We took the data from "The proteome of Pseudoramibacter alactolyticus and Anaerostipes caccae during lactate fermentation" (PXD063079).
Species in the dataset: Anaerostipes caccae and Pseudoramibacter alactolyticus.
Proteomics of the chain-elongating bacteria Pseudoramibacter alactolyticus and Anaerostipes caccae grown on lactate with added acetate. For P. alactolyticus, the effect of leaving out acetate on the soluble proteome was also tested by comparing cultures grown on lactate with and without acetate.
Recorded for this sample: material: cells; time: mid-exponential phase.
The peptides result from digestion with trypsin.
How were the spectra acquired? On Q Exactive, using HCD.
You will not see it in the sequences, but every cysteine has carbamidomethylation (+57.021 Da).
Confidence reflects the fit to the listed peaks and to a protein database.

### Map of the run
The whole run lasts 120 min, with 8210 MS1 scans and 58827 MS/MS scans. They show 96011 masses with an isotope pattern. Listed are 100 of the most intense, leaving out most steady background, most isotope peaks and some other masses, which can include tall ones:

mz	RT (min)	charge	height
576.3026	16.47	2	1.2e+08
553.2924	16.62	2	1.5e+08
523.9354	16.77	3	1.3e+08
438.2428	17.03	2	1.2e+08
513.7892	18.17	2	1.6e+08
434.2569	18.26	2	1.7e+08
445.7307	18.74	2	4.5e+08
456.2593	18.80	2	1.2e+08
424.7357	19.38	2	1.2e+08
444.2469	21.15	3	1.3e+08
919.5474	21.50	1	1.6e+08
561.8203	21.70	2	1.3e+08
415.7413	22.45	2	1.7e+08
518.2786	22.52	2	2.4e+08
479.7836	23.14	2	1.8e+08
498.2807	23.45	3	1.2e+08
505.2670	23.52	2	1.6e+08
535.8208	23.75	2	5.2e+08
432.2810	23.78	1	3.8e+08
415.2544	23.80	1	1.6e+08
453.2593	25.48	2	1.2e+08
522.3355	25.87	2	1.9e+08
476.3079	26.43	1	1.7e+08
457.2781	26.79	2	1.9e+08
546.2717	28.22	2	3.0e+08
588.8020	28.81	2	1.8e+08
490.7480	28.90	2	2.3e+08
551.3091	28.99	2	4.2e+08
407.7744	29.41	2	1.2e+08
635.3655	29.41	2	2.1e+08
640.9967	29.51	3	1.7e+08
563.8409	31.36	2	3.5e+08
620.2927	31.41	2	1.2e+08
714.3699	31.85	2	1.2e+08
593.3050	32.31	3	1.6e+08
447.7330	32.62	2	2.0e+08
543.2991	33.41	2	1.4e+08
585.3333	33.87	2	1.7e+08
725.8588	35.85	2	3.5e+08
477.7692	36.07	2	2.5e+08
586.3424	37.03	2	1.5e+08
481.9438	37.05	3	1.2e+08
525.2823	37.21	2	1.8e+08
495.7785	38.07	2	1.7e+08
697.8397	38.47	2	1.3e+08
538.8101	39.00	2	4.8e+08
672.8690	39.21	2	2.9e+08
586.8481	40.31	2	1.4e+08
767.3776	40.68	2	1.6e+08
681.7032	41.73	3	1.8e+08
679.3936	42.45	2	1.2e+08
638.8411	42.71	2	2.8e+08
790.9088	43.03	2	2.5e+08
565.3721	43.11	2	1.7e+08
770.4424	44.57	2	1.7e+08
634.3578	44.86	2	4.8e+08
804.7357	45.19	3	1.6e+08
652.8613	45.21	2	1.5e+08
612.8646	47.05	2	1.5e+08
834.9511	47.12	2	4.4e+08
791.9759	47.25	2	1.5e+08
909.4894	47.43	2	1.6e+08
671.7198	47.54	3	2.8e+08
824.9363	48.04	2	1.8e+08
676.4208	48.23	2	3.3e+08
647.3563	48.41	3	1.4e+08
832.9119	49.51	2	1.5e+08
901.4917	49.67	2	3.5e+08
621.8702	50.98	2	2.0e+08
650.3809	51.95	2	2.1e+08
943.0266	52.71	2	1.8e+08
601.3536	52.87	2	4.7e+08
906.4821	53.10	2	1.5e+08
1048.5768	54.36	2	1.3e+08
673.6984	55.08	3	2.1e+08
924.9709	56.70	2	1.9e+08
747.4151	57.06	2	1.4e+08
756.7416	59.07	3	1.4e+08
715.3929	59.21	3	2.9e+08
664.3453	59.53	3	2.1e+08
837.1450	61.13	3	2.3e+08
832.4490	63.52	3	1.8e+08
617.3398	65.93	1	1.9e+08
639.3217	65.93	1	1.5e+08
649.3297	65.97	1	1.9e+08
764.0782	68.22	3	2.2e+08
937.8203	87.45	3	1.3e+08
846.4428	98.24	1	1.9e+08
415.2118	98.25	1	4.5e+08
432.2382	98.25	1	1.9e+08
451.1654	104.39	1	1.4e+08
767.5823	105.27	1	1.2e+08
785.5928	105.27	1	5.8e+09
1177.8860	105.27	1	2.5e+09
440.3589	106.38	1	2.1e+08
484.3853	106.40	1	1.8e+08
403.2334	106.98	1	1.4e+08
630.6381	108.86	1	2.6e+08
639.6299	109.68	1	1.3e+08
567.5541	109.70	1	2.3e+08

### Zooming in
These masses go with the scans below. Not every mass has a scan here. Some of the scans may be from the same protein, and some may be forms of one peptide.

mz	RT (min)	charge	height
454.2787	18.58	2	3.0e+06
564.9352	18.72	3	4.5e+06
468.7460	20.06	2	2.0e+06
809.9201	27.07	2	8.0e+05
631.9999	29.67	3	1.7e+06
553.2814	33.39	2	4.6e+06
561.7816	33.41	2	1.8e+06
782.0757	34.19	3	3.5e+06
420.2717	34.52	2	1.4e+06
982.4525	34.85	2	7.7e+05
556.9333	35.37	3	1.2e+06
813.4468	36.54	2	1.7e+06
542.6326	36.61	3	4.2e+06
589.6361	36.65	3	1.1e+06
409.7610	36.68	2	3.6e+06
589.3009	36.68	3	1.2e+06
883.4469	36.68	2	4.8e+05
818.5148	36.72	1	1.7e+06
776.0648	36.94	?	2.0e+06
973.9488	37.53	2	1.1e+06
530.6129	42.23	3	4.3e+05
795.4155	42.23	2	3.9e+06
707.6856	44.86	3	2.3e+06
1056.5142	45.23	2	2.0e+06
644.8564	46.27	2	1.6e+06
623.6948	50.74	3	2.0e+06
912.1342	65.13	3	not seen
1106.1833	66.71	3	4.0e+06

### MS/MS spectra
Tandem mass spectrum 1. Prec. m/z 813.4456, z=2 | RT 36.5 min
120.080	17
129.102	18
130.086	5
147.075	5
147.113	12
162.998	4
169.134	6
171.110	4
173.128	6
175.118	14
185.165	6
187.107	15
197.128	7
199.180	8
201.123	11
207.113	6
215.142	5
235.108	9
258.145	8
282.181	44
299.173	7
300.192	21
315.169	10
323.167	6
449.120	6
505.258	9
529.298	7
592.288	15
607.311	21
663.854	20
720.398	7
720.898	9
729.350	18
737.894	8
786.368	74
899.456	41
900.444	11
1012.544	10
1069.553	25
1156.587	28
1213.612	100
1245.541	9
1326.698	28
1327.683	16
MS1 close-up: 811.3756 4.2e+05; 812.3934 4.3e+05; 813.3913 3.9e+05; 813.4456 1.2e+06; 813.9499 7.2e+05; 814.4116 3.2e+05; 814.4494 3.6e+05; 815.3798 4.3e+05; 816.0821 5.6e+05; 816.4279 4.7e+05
Assigned peaks: y1 at 175.12; y5 at 505.26; y6 at 592.29; y7 at 729.35; y8 at 786.37; y9 at 899.46; y10 at 1012.54; y11 at 1069.55; y12 at 1156.59; y13 at 1213.61; y13++ at 607.31; y14 at 1326.70; y14++ at 663.85; y15++ at 720.40; b2 at 187.11; b3 at 300.19; b3-H2O at 282.18; SI-CO internal at 173.13; SI internal at 201.12; IGS internal at 258.15; IGSG internal at 315.17; y15++ M+1 at 720.90
Proposed sequence: VSIIGSGLIGHSGMAAR
Confidence in the match: firm
Protein: Aspartokinase (ANACAC_03244, B0MH07, Anaerostipes caccae)

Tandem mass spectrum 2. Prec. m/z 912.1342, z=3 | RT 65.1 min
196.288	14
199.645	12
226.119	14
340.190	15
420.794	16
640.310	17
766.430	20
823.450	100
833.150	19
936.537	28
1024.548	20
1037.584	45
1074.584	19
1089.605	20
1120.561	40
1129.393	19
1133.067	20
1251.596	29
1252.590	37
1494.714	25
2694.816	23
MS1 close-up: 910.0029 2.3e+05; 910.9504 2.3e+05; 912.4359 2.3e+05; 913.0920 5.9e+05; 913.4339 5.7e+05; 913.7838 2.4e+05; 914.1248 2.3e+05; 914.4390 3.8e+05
Assigned peaks: y7 at 766.43; y8 at 823.45; y9 at 936.54; y10 at 1037.58; b9 at 1120.56; b10 at 1251.60; b10 M+1 at 1252.59
Proposed sequence: KLQEITYDEMLEMATLGAGVLHNR selected as M+2
Confidence in the match: good
Protein: Aspartokinase (ANACAC_03244, B0MH07, Anaerostipes caccae)

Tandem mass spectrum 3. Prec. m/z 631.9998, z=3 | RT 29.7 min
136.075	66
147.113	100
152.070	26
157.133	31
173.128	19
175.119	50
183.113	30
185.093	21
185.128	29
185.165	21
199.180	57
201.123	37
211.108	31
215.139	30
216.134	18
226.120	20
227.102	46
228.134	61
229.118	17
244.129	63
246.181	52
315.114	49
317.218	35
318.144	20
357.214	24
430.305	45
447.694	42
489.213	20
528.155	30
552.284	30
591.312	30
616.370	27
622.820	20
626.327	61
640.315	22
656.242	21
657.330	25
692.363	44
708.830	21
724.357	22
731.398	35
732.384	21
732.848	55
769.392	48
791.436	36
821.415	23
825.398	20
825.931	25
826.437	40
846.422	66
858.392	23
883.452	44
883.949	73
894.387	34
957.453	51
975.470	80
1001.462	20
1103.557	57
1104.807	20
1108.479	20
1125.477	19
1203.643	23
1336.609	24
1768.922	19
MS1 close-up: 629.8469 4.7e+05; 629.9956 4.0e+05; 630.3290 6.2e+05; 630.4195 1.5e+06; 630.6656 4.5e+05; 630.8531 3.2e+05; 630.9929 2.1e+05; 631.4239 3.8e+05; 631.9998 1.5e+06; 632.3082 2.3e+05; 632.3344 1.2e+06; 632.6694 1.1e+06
Assigned peaks: y1 at 147.11; y2 at 246.18; y3 at 317.22; y4 at 430.31; y6 at 616.37; y7 at 731.40; y8 at 846.42; y9 at 975.47; y10 at 1103.56; y10++ at 552.28; y14++ at 769.39; y15++ at 825.93; y16++ at 883.45; b2 at 244.13; b3 at 357.21; b5 at 591.31; b6 at 692.36; b7 at 791.44; b13++ at 732.85; y9-H2O at 957.45; b2-H2O at 226.12; b2-NH3 at 227.10; a2 at 216.13; p-NH3+++ at 626.33; LA-CO internal at 157.13; IS-CO internal at 173.13; IS-H2O internal at 183.11; LA internal at 185.13; IS internal at 201.12; DI internal at 229.12; y15++ M+1 at 826.44; y16++ M+1 at 883.95
Proposed sequence: KDISFTVKEDDADLAVK
Confidence in the match: firm
Protein: Aspartokinase (ANACAC_03244, B0MH07, Anaerostipes caccae)

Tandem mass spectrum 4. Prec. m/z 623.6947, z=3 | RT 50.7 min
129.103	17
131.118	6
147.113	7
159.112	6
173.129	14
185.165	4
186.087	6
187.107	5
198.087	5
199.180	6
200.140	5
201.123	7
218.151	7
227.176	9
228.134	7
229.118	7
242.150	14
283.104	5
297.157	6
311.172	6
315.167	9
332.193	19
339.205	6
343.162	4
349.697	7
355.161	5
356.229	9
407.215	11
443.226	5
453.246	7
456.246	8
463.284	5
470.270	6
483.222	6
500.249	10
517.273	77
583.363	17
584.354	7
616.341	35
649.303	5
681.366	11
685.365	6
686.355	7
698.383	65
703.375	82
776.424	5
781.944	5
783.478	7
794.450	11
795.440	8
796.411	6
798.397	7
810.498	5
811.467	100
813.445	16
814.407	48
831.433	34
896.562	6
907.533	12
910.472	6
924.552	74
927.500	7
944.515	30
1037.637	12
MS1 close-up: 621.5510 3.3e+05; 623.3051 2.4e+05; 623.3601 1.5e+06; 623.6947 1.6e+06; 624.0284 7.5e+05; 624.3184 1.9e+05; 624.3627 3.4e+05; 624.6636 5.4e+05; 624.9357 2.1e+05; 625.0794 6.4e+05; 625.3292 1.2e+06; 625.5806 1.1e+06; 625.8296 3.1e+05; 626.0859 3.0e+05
Assigned peaks: y1 at 147.11; y2 at 218.15; y3 at 332.19; y5 at 517.27; y6 at 616.34; y7 at 703.38; y8 at 831.43; y9 at 944.52; b3 at 356.23; b4 at 470.27; b6 at 698.38; b6++ at 349.70; b7 at 811.47; b8 at 924.55; b9 at 1037.64; y1-H2O at 129.10; y2-H2O at 200.14; y2-NH3 at 201.12; y3-NH3 at 315.17; y4-NH3 at 443.23; y5-NH3 at 500.25; y7-H2O at 685.37; y8-NH3 at 814.41; y8-H2O++ at 407.22; b3-NH3 at 339.21; b4-NH3 at 453.25; b8-NH3 at 907.53; a7 at 783.48; a8 at 896.56; SV-CO internal at 159.11; GQ internal at 186.09; SV internal at 187.11; II-CO internal at 199.18; II internal at 227.18; NI internal at 228.13; ID internal at 229.12; LQ internal at 242.15; NID internal at 343.16; INID internal at 456.25
Proposed sequence: KNINIDIILQSVGQNAK selected as M+1
Confidence in the match: firm
Protein: Aspartokinase (ANACAC_03244, B0MH07, Anaerostipes caccae)

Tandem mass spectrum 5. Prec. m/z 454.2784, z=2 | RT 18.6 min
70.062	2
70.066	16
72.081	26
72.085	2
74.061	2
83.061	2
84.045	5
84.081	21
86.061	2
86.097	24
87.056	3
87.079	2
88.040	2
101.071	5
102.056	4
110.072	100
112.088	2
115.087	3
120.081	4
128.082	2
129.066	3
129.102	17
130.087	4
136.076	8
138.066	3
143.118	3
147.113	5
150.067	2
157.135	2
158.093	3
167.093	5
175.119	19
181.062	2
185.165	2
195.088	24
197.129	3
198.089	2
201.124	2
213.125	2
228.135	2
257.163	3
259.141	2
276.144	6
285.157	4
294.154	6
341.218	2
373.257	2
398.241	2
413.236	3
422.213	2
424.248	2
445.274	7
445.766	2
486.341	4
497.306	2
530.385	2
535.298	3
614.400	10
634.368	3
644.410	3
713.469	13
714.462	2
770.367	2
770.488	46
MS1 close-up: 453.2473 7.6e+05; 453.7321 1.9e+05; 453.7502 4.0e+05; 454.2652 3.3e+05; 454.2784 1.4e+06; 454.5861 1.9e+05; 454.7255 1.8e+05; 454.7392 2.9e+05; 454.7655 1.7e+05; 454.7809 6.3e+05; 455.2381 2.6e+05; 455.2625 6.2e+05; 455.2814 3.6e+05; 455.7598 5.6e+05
Assigned peaks: y1 at 175.12; y3 at 373.26; y4 at 486.34; y5 at 614.40; y6 at 713.47; y7 at 770.49; b2 at 195.09; b3 at 294.15; b4 at 422.21; b5 at 535.30; b6 at 634.37; y1-NH3 at 158.09; y2-NH3 at 257.16; b3-H2O at 276.14; a2 at 167.09; p-H2O++ at 445.27; p-NH3++ at 445.77; VQ internal at 228.14; GVQ internal at 285.16; VQL internal at 341.22; GVQL internal at 398.24; immonium V at 72.08; immonium Q-NH3 at 84.05; immonium L/I at 86.10; immonium Q at 101.07; immonium H at 110.07; immonium R-NH3 at 112.09
Proposed sequence: HGVQLVVR
Confidence in the match: firm
Protein: Aspartokinase (ANACAC_03244, B0MH07, Anaerostipes caccae)

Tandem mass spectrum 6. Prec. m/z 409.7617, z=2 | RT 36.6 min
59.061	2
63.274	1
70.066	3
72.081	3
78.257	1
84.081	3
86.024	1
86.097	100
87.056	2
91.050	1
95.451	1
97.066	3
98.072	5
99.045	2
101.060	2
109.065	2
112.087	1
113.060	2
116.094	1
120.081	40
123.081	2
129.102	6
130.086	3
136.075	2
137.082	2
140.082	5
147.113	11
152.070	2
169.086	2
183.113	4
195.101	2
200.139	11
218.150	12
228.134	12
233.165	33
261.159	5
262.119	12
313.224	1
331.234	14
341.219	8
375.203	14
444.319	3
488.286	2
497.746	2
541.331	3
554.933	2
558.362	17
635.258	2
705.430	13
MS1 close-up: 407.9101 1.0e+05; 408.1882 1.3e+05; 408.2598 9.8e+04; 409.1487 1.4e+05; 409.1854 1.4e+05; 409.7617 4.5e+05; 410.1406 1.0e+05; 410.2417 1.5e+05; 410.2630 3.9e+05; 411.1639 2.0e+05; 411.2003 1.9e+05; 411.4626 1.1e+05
Assigned peaks: y1 at 147.11; y2 at 218.15; y3 at 331.23; y4 at 444.32; y5 at 558.36; y6 at 705.43; b2 at 261.16; b3 at 375.20; b4 at 488.29; y1-H2O at 129.10; y1-NH3 at 130.09; y2-H2O at 200.14; y3-H2O at 313.22; y5-NH3 at 541.33; a2 at 233.17; NI internal at 228.13; FN internal at 262.12; NIL internal at 341.22; immonium K-NH3 at 84.08; immonium L/I at 86.10; immonium N at 87.06; immonium F at 120.08
Proposed sequence: LFNILAK
Confidence in the match: firm
Protein: Aspartokinase (ANACAC_03244, B0MH07, Anaerostipes caccae)

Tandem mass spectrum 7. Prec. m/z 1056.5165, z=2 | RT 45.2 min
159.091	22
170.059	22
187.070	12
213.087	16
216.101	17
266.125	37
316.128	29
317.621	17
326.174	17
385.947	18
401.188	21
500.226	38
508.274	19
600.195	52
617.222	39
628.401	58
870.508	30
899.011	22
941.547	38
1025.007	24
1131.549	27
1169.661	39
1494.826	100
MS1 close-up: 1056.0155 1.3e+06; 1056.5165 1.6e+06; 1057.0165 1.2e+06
Assigned peaks: y6 at 628.40; y9 at 870.51; y10 at 941.55; y12 at 1169.66; y15 at 1494.83; b2 at 316.13; b5 at 617.22; DP internal at 213.09; PDI internal at 326.17; immonium W at 159.09
Proposed sequence: WEDADPDIIDAGGQPASIIK selected as M+1
Confidence in the match: good
Protein: 3-oxoacid CoA-transferase, B subunit (ANACAC_03476, B0MIM1, Anaerostipes caccae)

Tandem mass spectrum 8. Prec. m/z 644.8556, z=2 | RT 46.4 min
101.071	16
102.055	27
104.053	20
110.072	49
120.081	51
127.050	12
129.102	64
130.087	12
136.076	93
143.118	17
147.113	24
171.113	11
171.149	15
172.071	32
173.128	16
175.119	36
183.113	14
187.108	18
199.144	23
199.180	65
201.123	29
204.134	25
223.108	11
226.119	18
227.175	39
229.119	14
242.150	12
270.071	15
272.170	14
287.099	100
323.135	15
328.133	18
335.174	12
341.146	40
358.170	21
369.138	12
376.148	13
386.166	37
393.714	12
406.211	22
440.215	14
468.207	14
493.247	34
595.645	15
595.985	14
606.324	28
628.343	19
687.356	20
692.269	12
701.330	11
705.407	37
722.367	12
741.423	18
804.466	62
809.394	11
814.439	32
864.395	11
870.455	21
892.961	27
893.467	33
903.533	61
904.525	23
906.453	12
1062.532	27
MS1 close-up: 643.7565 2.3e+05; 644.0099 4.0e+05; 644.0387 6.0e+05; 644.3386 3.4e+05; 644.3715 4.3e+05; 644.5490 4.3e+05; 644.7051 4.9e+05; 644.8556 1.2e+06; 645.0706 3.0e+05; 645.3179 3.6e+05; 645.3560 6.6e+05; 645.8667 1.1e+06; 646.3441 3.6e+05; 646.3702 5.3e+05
Assigned peaks: y1 at 147.11; y2 at 204.13; y3 at 335.17; y4 at 406.21; y5 at 493.25; y6 at 606.32; y8 at 804.47; y9 at 903.53; b2 at 172.07; b3 at 287.10; b4 at 386.17; y1-H2O at 129.10; y1-NH3 at 130.09; y2-NH3 at 187.11; b3-NH3 at 270.07; b4-NH3 at 369.14; b5-NH3 at 468.21; a4 at 358.17; immonium M at 104.05
Proposed sequence: GNDVVVVLSAMGK
Confidence in the match: good
Protein: Aspartokinase (ANACAC_03244, B0MH07, Anaerostipes caccae)

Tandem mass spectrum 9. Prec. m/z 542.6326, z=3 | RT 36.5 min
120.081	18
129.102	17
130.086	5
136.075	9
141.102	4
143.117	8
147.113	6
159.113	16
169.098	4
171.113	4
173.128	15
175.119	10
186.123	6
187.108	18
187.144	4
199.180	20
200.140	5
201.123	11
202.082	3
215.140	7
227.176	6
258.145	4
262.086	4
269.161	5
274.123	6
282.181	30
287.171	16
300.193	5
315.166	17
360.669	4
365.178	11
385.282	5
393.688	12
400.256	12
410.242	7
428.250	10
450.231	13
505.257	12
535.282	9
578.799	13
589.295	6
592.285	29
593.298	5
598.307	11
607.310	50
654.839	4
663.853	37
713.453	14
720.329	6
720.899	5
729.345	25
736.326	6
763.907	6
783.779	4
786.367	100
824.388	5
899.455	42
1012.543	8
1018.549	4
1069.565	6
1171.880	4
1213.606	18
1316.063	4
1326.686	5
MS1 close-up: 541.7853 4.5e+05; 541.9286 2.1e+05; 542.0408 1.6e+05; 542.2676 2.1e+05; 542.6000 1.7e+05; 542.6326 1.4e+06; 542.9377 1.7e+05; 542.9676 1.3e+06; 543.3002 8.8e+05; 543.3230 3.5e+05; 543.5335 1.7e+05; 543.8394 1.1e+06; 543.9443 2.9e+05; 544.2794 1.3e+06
The same neutral mass as scan 1, at another charge and at about the same time. Shared peaks include that scan's y8, y9, y10, y11, y13, y13++, y14 and y14++.
Assigned peaks: y1 at 175.12; y5 at 505.26; y6 at 592.29; y7 at 729.35; y7++ at 365.18; y8 at 786.37; y8++ at 393.69; y9 at 899.46; y9++ at 450.23; y10 at 1012.54; y11 at 1069.57; y11++ at 535.28; y12++ at 578.80; y13 at 1213.61; y13++ at 607.31; y14 at 1326.69; y14++ at 663.85; y16++ at 763.91; b2 at 187.11; b3 at 300.19; y13-H2O++ at 598.31; y14-H2O++ at 654.84; b2-H2O at 169.10; b3-H2O at 282.18; a2 at 159.11; IG-CO internal at 143.12; IG internal at 171.11; SI-CO internal at 173.13; II-CO internal at 199.18; SI internal at 201.12; GSG internal at 202.08; II internal at 227.18; IGS internal at 258.15; MAA internal at 274.12; IGSG internal at 315.17
Proposed sequence: VSIIGSGLIGHSGMAAR
Confidence in the match: firm
Protein: Aspartokinase (ANACAC_03244, B0MH07, Anaerostipes caccae)

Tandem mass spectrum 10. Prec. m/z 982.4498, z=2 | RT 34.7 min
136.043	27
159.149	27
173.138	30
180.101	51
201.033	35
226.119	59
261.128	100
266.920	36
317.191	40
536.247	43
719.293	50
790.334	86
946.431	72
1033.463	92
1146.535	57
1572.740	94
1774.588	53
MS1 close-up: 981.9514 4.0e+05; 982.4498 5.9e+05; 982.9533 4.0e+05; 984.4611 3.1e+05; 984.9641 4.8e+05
Assigned peaks: y3 at 317.19; y7 at 719.29; y8 at 790.33; y10 at 946.43; y11 at 1033.46; y12 at 1146.54; b2 at 261.13; PQ internal at 226.12
Proposed sequence: IM[+15.9949]MPQAEISGVAGDDDAAR selected as M+1
Confidence in the match: fair
Could also be: IM[+15.9949]MPQ[+0.9840]AEISGVAGDDDAAR - speculative
Deamidation and a 13C precursor both add about 1 Da.
Protein: Aspartokinase (ANACAC_03244, B0MH07, Anaerostipes caccae)

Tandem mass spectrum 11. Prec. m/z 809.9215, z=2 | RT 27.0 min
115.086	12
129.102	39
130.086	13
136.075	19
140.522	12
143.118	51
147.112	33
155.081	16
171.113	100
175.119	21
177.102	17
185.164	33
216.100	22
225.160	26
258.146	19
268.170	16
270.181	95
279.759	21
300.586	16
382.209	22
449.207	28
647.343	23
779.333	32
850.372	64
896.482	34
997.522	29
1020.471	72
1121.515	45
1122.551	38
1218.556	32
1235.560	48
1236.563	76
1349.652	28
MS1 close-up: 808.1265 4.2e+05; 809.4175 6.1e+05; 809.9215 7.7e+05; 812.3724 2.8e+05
Assigned peaks: y1 at 147.11; y7 at 779.33; y8 at 850.37; y10 at 1020.47; y11 at 1121.52; y12 at 1235.56; b2 at 171.11; b3 at 270.18; y1-H2O at 129.10; y1-NH3 at 130.09; y2-H2O at 258.15; y12-NH3 at 1218.56; a2 at 143.12; y12 M+1 at 1236.56
Proposed sequence: AVVINTGIANACTGEK selected as M+1
Confidence in the match: firm
Protein: Arginine biosynthesis bifunctional protein ArgJ (argJ, B0MCF9, Anaerostipes caccae)

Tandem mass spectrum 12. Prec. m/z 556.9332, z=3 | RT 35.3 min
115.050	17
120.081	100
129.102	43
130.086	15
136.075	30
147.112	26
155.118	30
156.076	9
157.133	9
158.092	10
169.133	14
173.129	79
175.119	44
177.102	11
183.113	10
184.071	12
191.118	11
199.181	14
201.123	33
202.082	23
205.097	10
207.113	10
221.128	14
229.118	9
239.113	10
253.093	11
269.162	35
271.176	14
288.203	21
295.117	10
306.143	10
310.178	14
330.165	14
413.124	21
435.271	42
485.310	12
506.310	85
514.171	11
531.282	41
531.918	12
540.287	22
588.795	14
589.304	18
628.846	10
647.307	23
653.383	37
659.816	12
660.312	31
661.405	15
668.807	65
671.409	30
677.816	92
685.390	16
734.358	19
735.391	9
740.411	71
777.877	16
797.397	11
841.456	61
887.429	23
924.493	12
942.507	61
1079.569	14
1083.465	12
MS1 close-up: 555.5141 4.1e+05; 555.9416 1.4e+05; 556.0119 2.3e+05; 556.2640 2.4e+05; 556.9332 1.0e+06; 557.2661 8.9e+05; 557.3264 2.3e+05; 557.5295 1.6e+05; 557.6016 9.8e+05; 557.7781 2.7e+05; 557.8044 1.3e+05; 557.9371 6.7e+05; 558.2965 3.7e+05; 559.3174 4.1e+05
Assigned peaks: y1 at 175.12; y2 at 288.20; y3 at 435.27; y4 at 506.31; y5 at 653.38; y6 at 740.41; y7 at 841.46; y8 at 942.51; y9 at 1079.57; y9++ at 540.29; y11++ at 677.82; y12++ at 734.36; y13++ at 777.88; b2 at 115.05; b3 at 202.08; y1-NH3 at 158.09; y2-NH3 at 271.18; y8-H2O at 924.49; y9-H2O++ at 531.28; y10-H2O++ at 588.80; y11-H2O++ at 668.81; b3-H2O at 184.07; SI-CO internal at 173.13; SI-H2O internal at 183.11; SI internal at 201.12; HT internal at 239.11; DH internal at 253.09; SFA internal at 306.14; CDH internal at 413.12; CDHT internal at 514.17; immonium F at 120.08
Proposed sequence: GGSICDHTTSFAFIR
Confidence in the match: firm
Protein: 3-oxoacid CoA-transferase, B subunit (ANACAC_03476, B0MIM1, Anaerostipes caccae)

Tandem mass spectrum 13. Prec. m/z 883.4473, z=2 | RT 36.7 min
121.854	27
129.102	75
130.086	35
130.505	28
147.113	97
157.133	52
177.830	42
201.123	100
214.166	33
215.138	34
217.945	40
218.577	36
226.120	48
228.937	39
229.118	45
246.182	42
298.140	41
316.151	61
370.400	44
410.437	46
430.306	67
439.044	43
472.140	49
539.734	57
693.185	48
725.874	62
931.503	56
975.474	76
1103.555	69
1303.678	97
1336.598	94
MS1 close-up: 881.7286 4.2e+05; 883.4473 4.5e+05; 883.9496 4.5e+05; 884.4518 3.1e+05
Relative to scan 3, the neutral mass is about 128.10 Da lighter. The peaks in common include that scan's y1, y2, y4, y9 and y10. Moved by the same mass: that scan's b3 to 229.12 (b2 here).
Assigned peaks: y1 at 147.11; y2 at 246.18; y4 at 430.31; y9 at 975.47; y10 at 1103.56; y12 at 1303.68; y13++ at 725.87; b2 at 229.12; b3 at 316.15; b12 at 1336.60; y1-H2O at 129.10; y1-NH3 at 130.09; b3-H2O at 298.14; a2 at 201.12
Proposed sequence: DISFTVKEDDADLAVK
Confidence in the match: firm
Protein: Aspartokinase (ANACAC_03244, B0MH07, Anaerostipes caccae)

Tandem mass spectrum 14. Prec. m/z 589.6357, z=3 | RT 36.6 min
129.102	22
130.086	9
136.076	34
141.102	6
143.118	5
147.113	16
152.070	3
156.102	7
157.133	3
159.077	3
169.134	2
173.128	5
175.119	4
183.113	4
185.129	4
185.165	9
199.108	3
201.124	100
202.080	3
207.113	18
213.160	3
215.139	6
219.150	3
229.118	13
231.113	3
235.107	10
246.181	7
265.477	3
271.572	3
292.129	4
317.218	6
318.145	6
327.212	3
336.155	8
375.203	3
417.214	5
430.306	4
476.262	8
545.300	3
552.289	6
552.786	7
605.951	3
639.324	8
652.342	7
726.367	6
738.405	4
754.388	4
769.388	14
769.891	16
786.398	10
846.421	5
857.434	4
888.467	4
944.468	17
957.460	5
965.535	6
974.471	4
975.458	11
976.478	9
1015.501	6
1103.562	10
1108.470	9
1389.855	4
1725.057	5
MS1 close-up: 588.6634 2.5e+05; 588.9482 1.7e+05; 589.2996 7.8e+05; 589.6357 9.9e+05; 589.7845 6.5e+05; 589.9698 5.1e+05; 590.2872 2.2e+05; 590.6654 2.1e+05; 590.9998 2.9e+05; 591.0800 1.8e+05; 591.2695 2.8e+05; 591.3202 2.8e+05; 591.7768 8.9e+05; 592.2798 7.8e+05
Assigned peaks: y1 at 147.11; y2 at 246.18; y3 at 317.22; y4 at 430.31; y8 at 846.42; y9 at 975.46; y10 at 1103.56; y10++ at 552.29; y12++ at 652.34; y14++ at 769.39; b2 at 229.12; y1-H2O at 129.10; y1-NH3 at 130.09; y9-H2O at 957.46; a2 at 201.12; SFT-H2O internal at 318.15; SFT internal at 336.16; y10++ M+1 at 552.79; y14++ M+1 at 769.89
Proposed sequence: DISFTVKEDDADLAVK selected as M+1
Confidence in the match: firm
Protein: Aspartokinase (ANACAC_03244, B0MH07, Anaerostipes caccae)

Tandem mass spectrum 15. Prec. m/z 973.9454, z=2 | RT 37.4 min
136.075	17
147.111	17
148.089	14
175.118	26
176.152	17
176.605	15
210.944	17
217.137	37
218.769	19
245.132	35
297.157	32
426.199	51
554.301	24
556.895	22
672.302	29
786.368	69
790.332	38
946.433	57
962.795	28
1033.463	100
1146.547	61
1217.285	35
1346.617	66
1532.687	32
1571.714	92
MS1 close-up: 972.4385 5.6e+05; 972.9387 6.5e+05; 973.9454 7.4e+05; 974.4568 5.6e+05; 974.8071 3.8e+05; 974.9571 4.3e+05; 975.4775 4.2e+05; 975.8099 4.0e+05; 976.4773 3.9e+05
Assigned peaks: y1 at 175.12; y8 at 790.33; y10 at 946.43; y11 at 1033.46; y12 at 1146.55; y14 at 1346.62; y16 at 1571.71; y16++ at 786.37; b2 at 245.13; a2 at 217.14; PQA internal at 297.16; PQAE internal at 426.20
Proposed sequence: IMMPQAEISGVAGDDDAAR
Confidence in the match: good
Protein: Aspartokinase (ANACAC_03244, B0MH07, Anaerostipes caccae)

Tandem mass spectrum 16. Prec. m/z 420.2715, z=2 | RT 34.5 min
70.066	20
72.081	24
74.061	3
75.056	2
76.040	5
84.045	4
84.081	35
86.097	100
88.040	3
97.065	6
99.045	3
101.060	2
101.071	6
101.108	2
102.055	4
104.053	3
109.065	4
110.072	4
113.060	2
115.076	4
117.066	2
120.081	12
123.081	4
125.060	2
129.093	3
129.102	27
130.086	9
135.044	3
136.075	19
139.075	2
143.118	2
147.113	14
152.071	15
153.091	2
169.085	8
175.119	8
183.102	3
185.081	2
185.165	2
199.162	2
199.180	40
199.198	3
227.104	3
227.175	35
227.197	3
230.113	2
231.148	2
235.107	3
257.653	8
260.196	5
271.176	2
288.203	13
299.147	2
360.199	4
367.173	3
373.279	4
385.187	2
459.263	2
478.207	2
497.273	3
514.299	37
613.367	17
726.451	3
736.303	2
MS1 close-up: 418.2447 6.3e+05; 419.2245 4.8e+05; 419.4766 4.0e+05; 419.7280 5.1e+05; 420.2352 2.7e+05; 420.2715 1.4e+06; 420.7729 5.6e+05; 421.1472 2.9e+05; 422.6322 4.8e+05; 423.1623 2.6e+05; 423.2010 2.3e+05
Assigned peaks: y1 at 175.12; y2 at 288.20; y4 at 514.30; y4++ at 257.65; y5 at 613.37; y6 at 726.45; b2 at 227.18; y2-NH3 at 271.18; y4-NH3 at 497.27; a2 at 199.18; PE internal at 227.10; immonium P at 70.07; immonium V at 72.08; immonium E-H2O at 84.05; immonium L/I at 86.10; immonium E at 102.06
Proposed sequence: LLVPELR
Confidence in the match: firm
Protein: Arginine biosynthesis bifunctional protein ArgJ (argJ, B0MCF9, Anaerostipes caccae)

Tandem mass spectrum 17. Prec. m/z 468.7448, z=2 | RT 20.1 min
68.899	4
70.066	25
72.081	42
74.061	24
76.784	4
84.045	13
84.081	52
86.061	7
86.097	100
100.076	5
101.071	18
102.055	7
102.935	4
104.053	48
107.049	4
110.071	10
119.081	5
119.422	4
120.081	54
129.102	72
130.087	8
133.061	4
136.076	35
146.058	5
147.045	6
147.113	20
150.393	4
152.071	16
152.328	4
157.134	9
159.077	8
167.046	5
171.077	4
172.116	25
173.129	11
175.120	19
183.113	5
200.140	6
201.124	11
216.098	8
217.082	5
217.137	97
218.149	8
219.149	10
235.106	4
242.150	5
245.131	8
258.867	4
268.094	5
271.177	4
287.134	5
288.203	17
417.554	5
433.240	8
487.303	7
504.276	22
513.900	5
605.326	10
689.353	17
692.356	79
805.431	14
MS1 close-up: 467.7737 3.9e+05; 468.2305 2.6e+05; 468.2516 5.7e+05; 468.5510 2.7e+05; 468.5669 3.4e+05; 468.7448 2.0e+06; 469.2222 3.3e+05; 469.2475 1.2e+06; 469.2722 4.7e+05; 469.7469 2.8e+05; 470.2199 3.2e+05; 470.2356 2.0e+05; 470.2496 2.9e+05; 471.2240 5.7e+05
Assigned peaks: y1 at 175.12; y2 at 288.20; y4 at 504.28; y5 at 605.33; y6 at 692.36; y7 at 805.43; b2 at 245.13; y2-NH3 at 271.18; a2 at 217.14; immonium T at 74.06; immonium E-H2O at 84.05; immonium L/I at 86.10; immonium E at 102.06; immonium M at 104.05
Proposed sequence: MISTSEIR
Confidence in the match: firm
Protein: Aspartokinase (ANACAC_03244, B0MH07, Anaerostipes caccae)

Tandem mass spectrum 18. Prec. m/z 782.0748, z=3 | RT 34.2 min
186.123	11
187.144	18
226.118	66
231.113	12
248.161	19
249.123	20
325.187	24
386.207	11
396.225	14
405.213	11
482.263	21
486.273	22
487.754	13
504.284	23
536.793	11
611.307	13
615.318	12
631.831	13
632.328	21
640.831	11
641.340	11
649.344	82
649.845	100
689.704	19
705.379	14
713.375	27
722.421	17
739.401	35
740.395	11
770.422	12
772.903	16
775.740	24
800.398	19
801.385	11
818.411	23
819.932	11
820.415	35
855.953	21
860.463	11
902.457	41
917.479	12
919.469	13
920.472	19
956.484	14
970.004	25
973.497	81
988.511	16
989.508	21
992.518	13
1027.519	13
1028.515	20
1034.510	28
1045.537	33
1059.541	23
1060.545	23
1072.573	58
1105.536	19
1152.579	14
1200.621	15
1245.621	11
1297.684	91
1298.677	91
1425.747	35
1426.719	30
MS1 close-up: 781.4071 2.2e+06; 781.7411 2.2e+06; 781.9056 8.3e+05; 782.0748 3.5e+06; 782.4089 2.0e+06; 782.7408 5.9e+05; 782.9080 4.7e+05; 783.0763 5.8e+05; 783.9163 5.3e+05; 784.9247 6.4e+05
Assigned peaks: y7 at 705.38; y8 at 820.42; y9 at 919.47; y10 at 1034.51; y11 at 1105.54; b6 at 722.42; b13 at 1425.75; b13++ at 713.38; b16++ at 855.95; y9-NH3 at 902.46; a2 at 187.14
Proposed sequence: TIKEHLPLGSYADVDATTDVAK
Confidence in the match: good
Protein: Aspartokinase (ANACAC_03244, B0MH07, Anaerostipes caccae)

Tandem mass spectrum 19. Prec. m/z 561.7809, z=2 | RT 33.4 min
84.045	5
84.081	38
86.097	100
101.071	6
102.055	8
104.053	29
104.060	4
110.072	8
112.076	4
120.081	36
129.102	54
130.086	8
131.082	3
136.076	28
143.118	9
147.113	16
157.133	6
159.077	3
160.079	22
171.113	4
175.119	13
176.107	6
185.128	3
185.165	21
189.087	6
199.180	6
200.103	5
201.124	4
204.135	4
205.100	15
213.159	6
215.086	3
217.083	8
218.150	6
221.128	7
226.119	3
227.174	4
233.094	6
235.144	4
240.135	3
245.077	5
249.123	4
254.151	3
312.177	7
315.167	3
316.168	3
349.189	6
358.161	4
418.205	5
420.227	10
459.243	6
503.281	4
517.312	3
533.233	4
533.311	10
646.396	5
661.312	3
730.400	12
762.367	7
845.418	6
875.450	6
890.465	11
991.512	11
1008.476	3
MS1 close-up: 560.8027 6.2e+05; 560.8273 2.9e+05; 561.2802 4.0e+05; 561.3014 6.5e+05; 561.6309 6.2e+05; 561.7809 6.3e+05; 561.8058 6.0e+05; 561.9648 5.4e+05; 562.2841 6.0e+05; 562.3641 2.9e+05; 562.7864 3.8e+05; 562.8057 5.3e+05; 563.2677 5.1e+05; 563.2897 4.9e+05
Assigned peaks: y1 at 147.11; y2 at 218.15; y3 at 349.19; y4 at 420.23; y5 at 533.31; y6 at 646.40; y8 at 890.47; y9 at 991.51; b2 at 233.09; y1-H2O at 129.10; y1-NH3 at 130.09; y2-NH3 at 201.12; b2-H2O at 215.09; a2 at 205.10; IAM internal at 316.17; DEL internal at 358.16; immonium E-H2O at 84.05; immonium K-NH3 at 84.08; immonium L/I at 86.10; immonium E at 102.06; immonium M at 104.05
Proposed sequence: MTDELIAMAK
Confidence in the match: firm
Protein: Aspartokinase (ANACAC_03244, B0MH07, Anaerostipes caccae)

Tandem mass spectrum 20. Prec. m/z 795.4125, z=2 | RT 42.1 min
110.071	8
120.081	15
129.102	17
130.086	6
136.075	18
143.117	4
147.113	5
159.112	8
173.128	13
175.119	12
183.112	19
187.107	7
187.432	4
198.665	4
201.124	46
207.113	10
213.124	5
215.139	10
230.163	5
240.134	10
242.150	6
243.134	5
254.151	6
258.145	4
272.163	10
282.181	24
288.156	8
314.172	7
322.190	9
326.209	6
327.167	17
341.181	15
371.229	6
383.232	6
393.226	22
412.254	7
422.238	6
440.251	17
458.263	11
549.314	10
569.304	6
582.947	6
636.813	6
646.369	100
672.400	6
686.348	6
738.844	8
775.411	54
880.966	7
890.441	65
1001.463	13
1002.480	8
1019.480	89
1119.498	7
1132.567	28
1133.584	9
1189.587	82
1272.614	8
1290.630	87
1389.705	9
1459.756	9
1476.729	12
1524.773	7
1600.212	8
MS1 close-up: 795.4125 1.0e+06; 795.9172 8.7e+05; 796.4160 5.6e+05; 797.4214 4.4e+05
Assigned peaks: y1 at 175.12; y2 at 322.19; y3 at 393.23; y5 at 549.31; y6 at 646.37; y7 at 775.41; y8 at 890.44; y9 at 1019.48; y10 at 1132.57; y11 at 1189.59; y12 at 1290.63; y13 at 1389.71; y14 at 1476.73; b2 at 201.12; b5 at 458.26; y9-H2O at 1001.46; y12-H2O at 1272.61; y12-H2O++ at 636.81; y13-H2O++ at 686.35; b2-H2O at 183.11; b3-H2O at 282.18; b4-H2O at 383.23; b5-H2O at 440.25; a2 at 173.13; SV-CO internal at 159.11; SV internal at 187.11; LE-CO internal at 215.14; VTG-H2O internal at 240.13; LE internal at 243.13; PGV internal at 254.15; VTG internal at 258.15; TGL internal at 272.16; SVT internal at 288.16; VTGL internal at 371.23; immonium F at 120.08
Proposed sequence: ISVTGLEDEPGVAFR
Confidence in the match: firm
Protein: Aspartokinase (ANACAC_03244, B0MH07, Anaerostipes caccae)

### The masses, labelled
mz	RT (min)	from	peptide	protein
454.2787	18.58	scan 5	HGVQLVVR	Aspartokinase (B0MH07)
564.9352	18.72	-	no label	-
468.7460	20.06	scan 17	MISTSEIR	Aspartokinase (B0MH07)
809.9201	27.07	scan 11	AVVINTGIANACTGEK selected as M+1	argJ
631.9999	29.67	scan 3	KDISFTVKEDDADLAVK	Aspartokinase (B0MH07)
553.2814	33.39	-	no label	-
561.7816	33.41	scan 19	MTDELIAMAK	Aspartokinase (B0MH07)
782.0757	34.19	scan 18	TIKEHLPLGSYADVDATTDVAK	Aspartokinase (B0MH07)
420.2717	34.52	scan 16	LLVPELR	argJ
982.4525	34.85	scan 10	IM[+15.9949]MPQAEISGVAGDDDAAR selected as M+1 (uncertain)	Aspartokinase (B0MH07)
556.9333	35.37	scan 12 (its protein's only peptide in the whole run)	GGSICDHTTSFAFIR	3-oxoacid CoA-transferase, B subunit (B0MIM1) (rests on one peptide)
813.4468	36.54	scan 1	VSIIGSGLIGHSGMAAR	Aspartokinase (B0MH07)
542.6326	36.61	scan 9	VSIIGSGLIGHSGMAAR	Aspartokinase (B0MH07)
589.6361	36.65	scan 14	DISFTVKEDDADLAVK selected as M+1	Aspartokinase (B0MH07)
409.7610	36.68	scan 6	LFNILAK	Aspartokinase (B0MH07)
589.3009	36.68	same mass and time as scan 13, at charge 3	DISFTVKEDDADLAVK	Aspartokinase (B0MH07)
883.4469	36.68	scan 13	DISFTVKEDDADLAVK	Aspartokinase (B0MH07)
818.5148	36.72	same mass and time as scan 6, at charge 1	LFNILAK	Aspartokinase (B0MH07)
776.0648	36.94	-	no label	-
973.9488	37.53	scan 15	IMMPQAEISGVAGDDDAAR	Aspartokinase (B0MH07)
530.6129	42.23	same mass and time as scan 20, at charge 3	ISVTGLEDEPGVAFR	Aspartokinase (B0MH07)
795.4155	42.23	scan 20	ISVTGLEDEPGVAFR	Aspartokinase (B0MH07)
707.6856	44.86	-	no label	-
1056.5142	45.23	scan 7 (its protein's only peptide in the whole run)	WEDADPDIIDAGGQPASIIK selected as M+1	3-oxoacid CoA-transferase, B subunit (B0MIM1) (rests on one peptide)
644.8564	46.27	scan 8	GNDVVVVLSAMGK	Aspartokinase (B0MH07)
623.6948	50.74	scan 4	KNINIDIILQSVGQNAK selected as M+1	Aspartokinase (B0MH07)
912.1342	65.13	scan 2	KLQEITYDEMLEMATLGAGVLHNR selected as M+2	Aspartokinase (B0MH07)
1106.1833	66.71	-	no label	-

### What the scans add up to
- Scans 1, 2, 3, 4, 5, 6, 8, 9, 10, 13, 14, 15, 17, 18, 19 and 20: 13 peptides of Aspartokinase (ANACAC_03244, B0MH07, Anaerostipes caccae). These scans cover residues 32-54, 190-213, 221-228, 243-356 and 370-377 of its 400 residues.
- Scans 7 and 12: 2 peptides of 3-oxoacid CoA-transferase, B subunit (ANACAC_03476, B0MIM1, Anaerostipes caccae). These scans cover residues 61-95 of its 219 residues.
- Scans 11 and 16: 2 peptides of Arginine biosynthesis bifunctional protein ArgJ (argJ, B0MCF9, Anaerostipes caccae). These scans cover residues 72-87 and 133-139 of its 408 residues.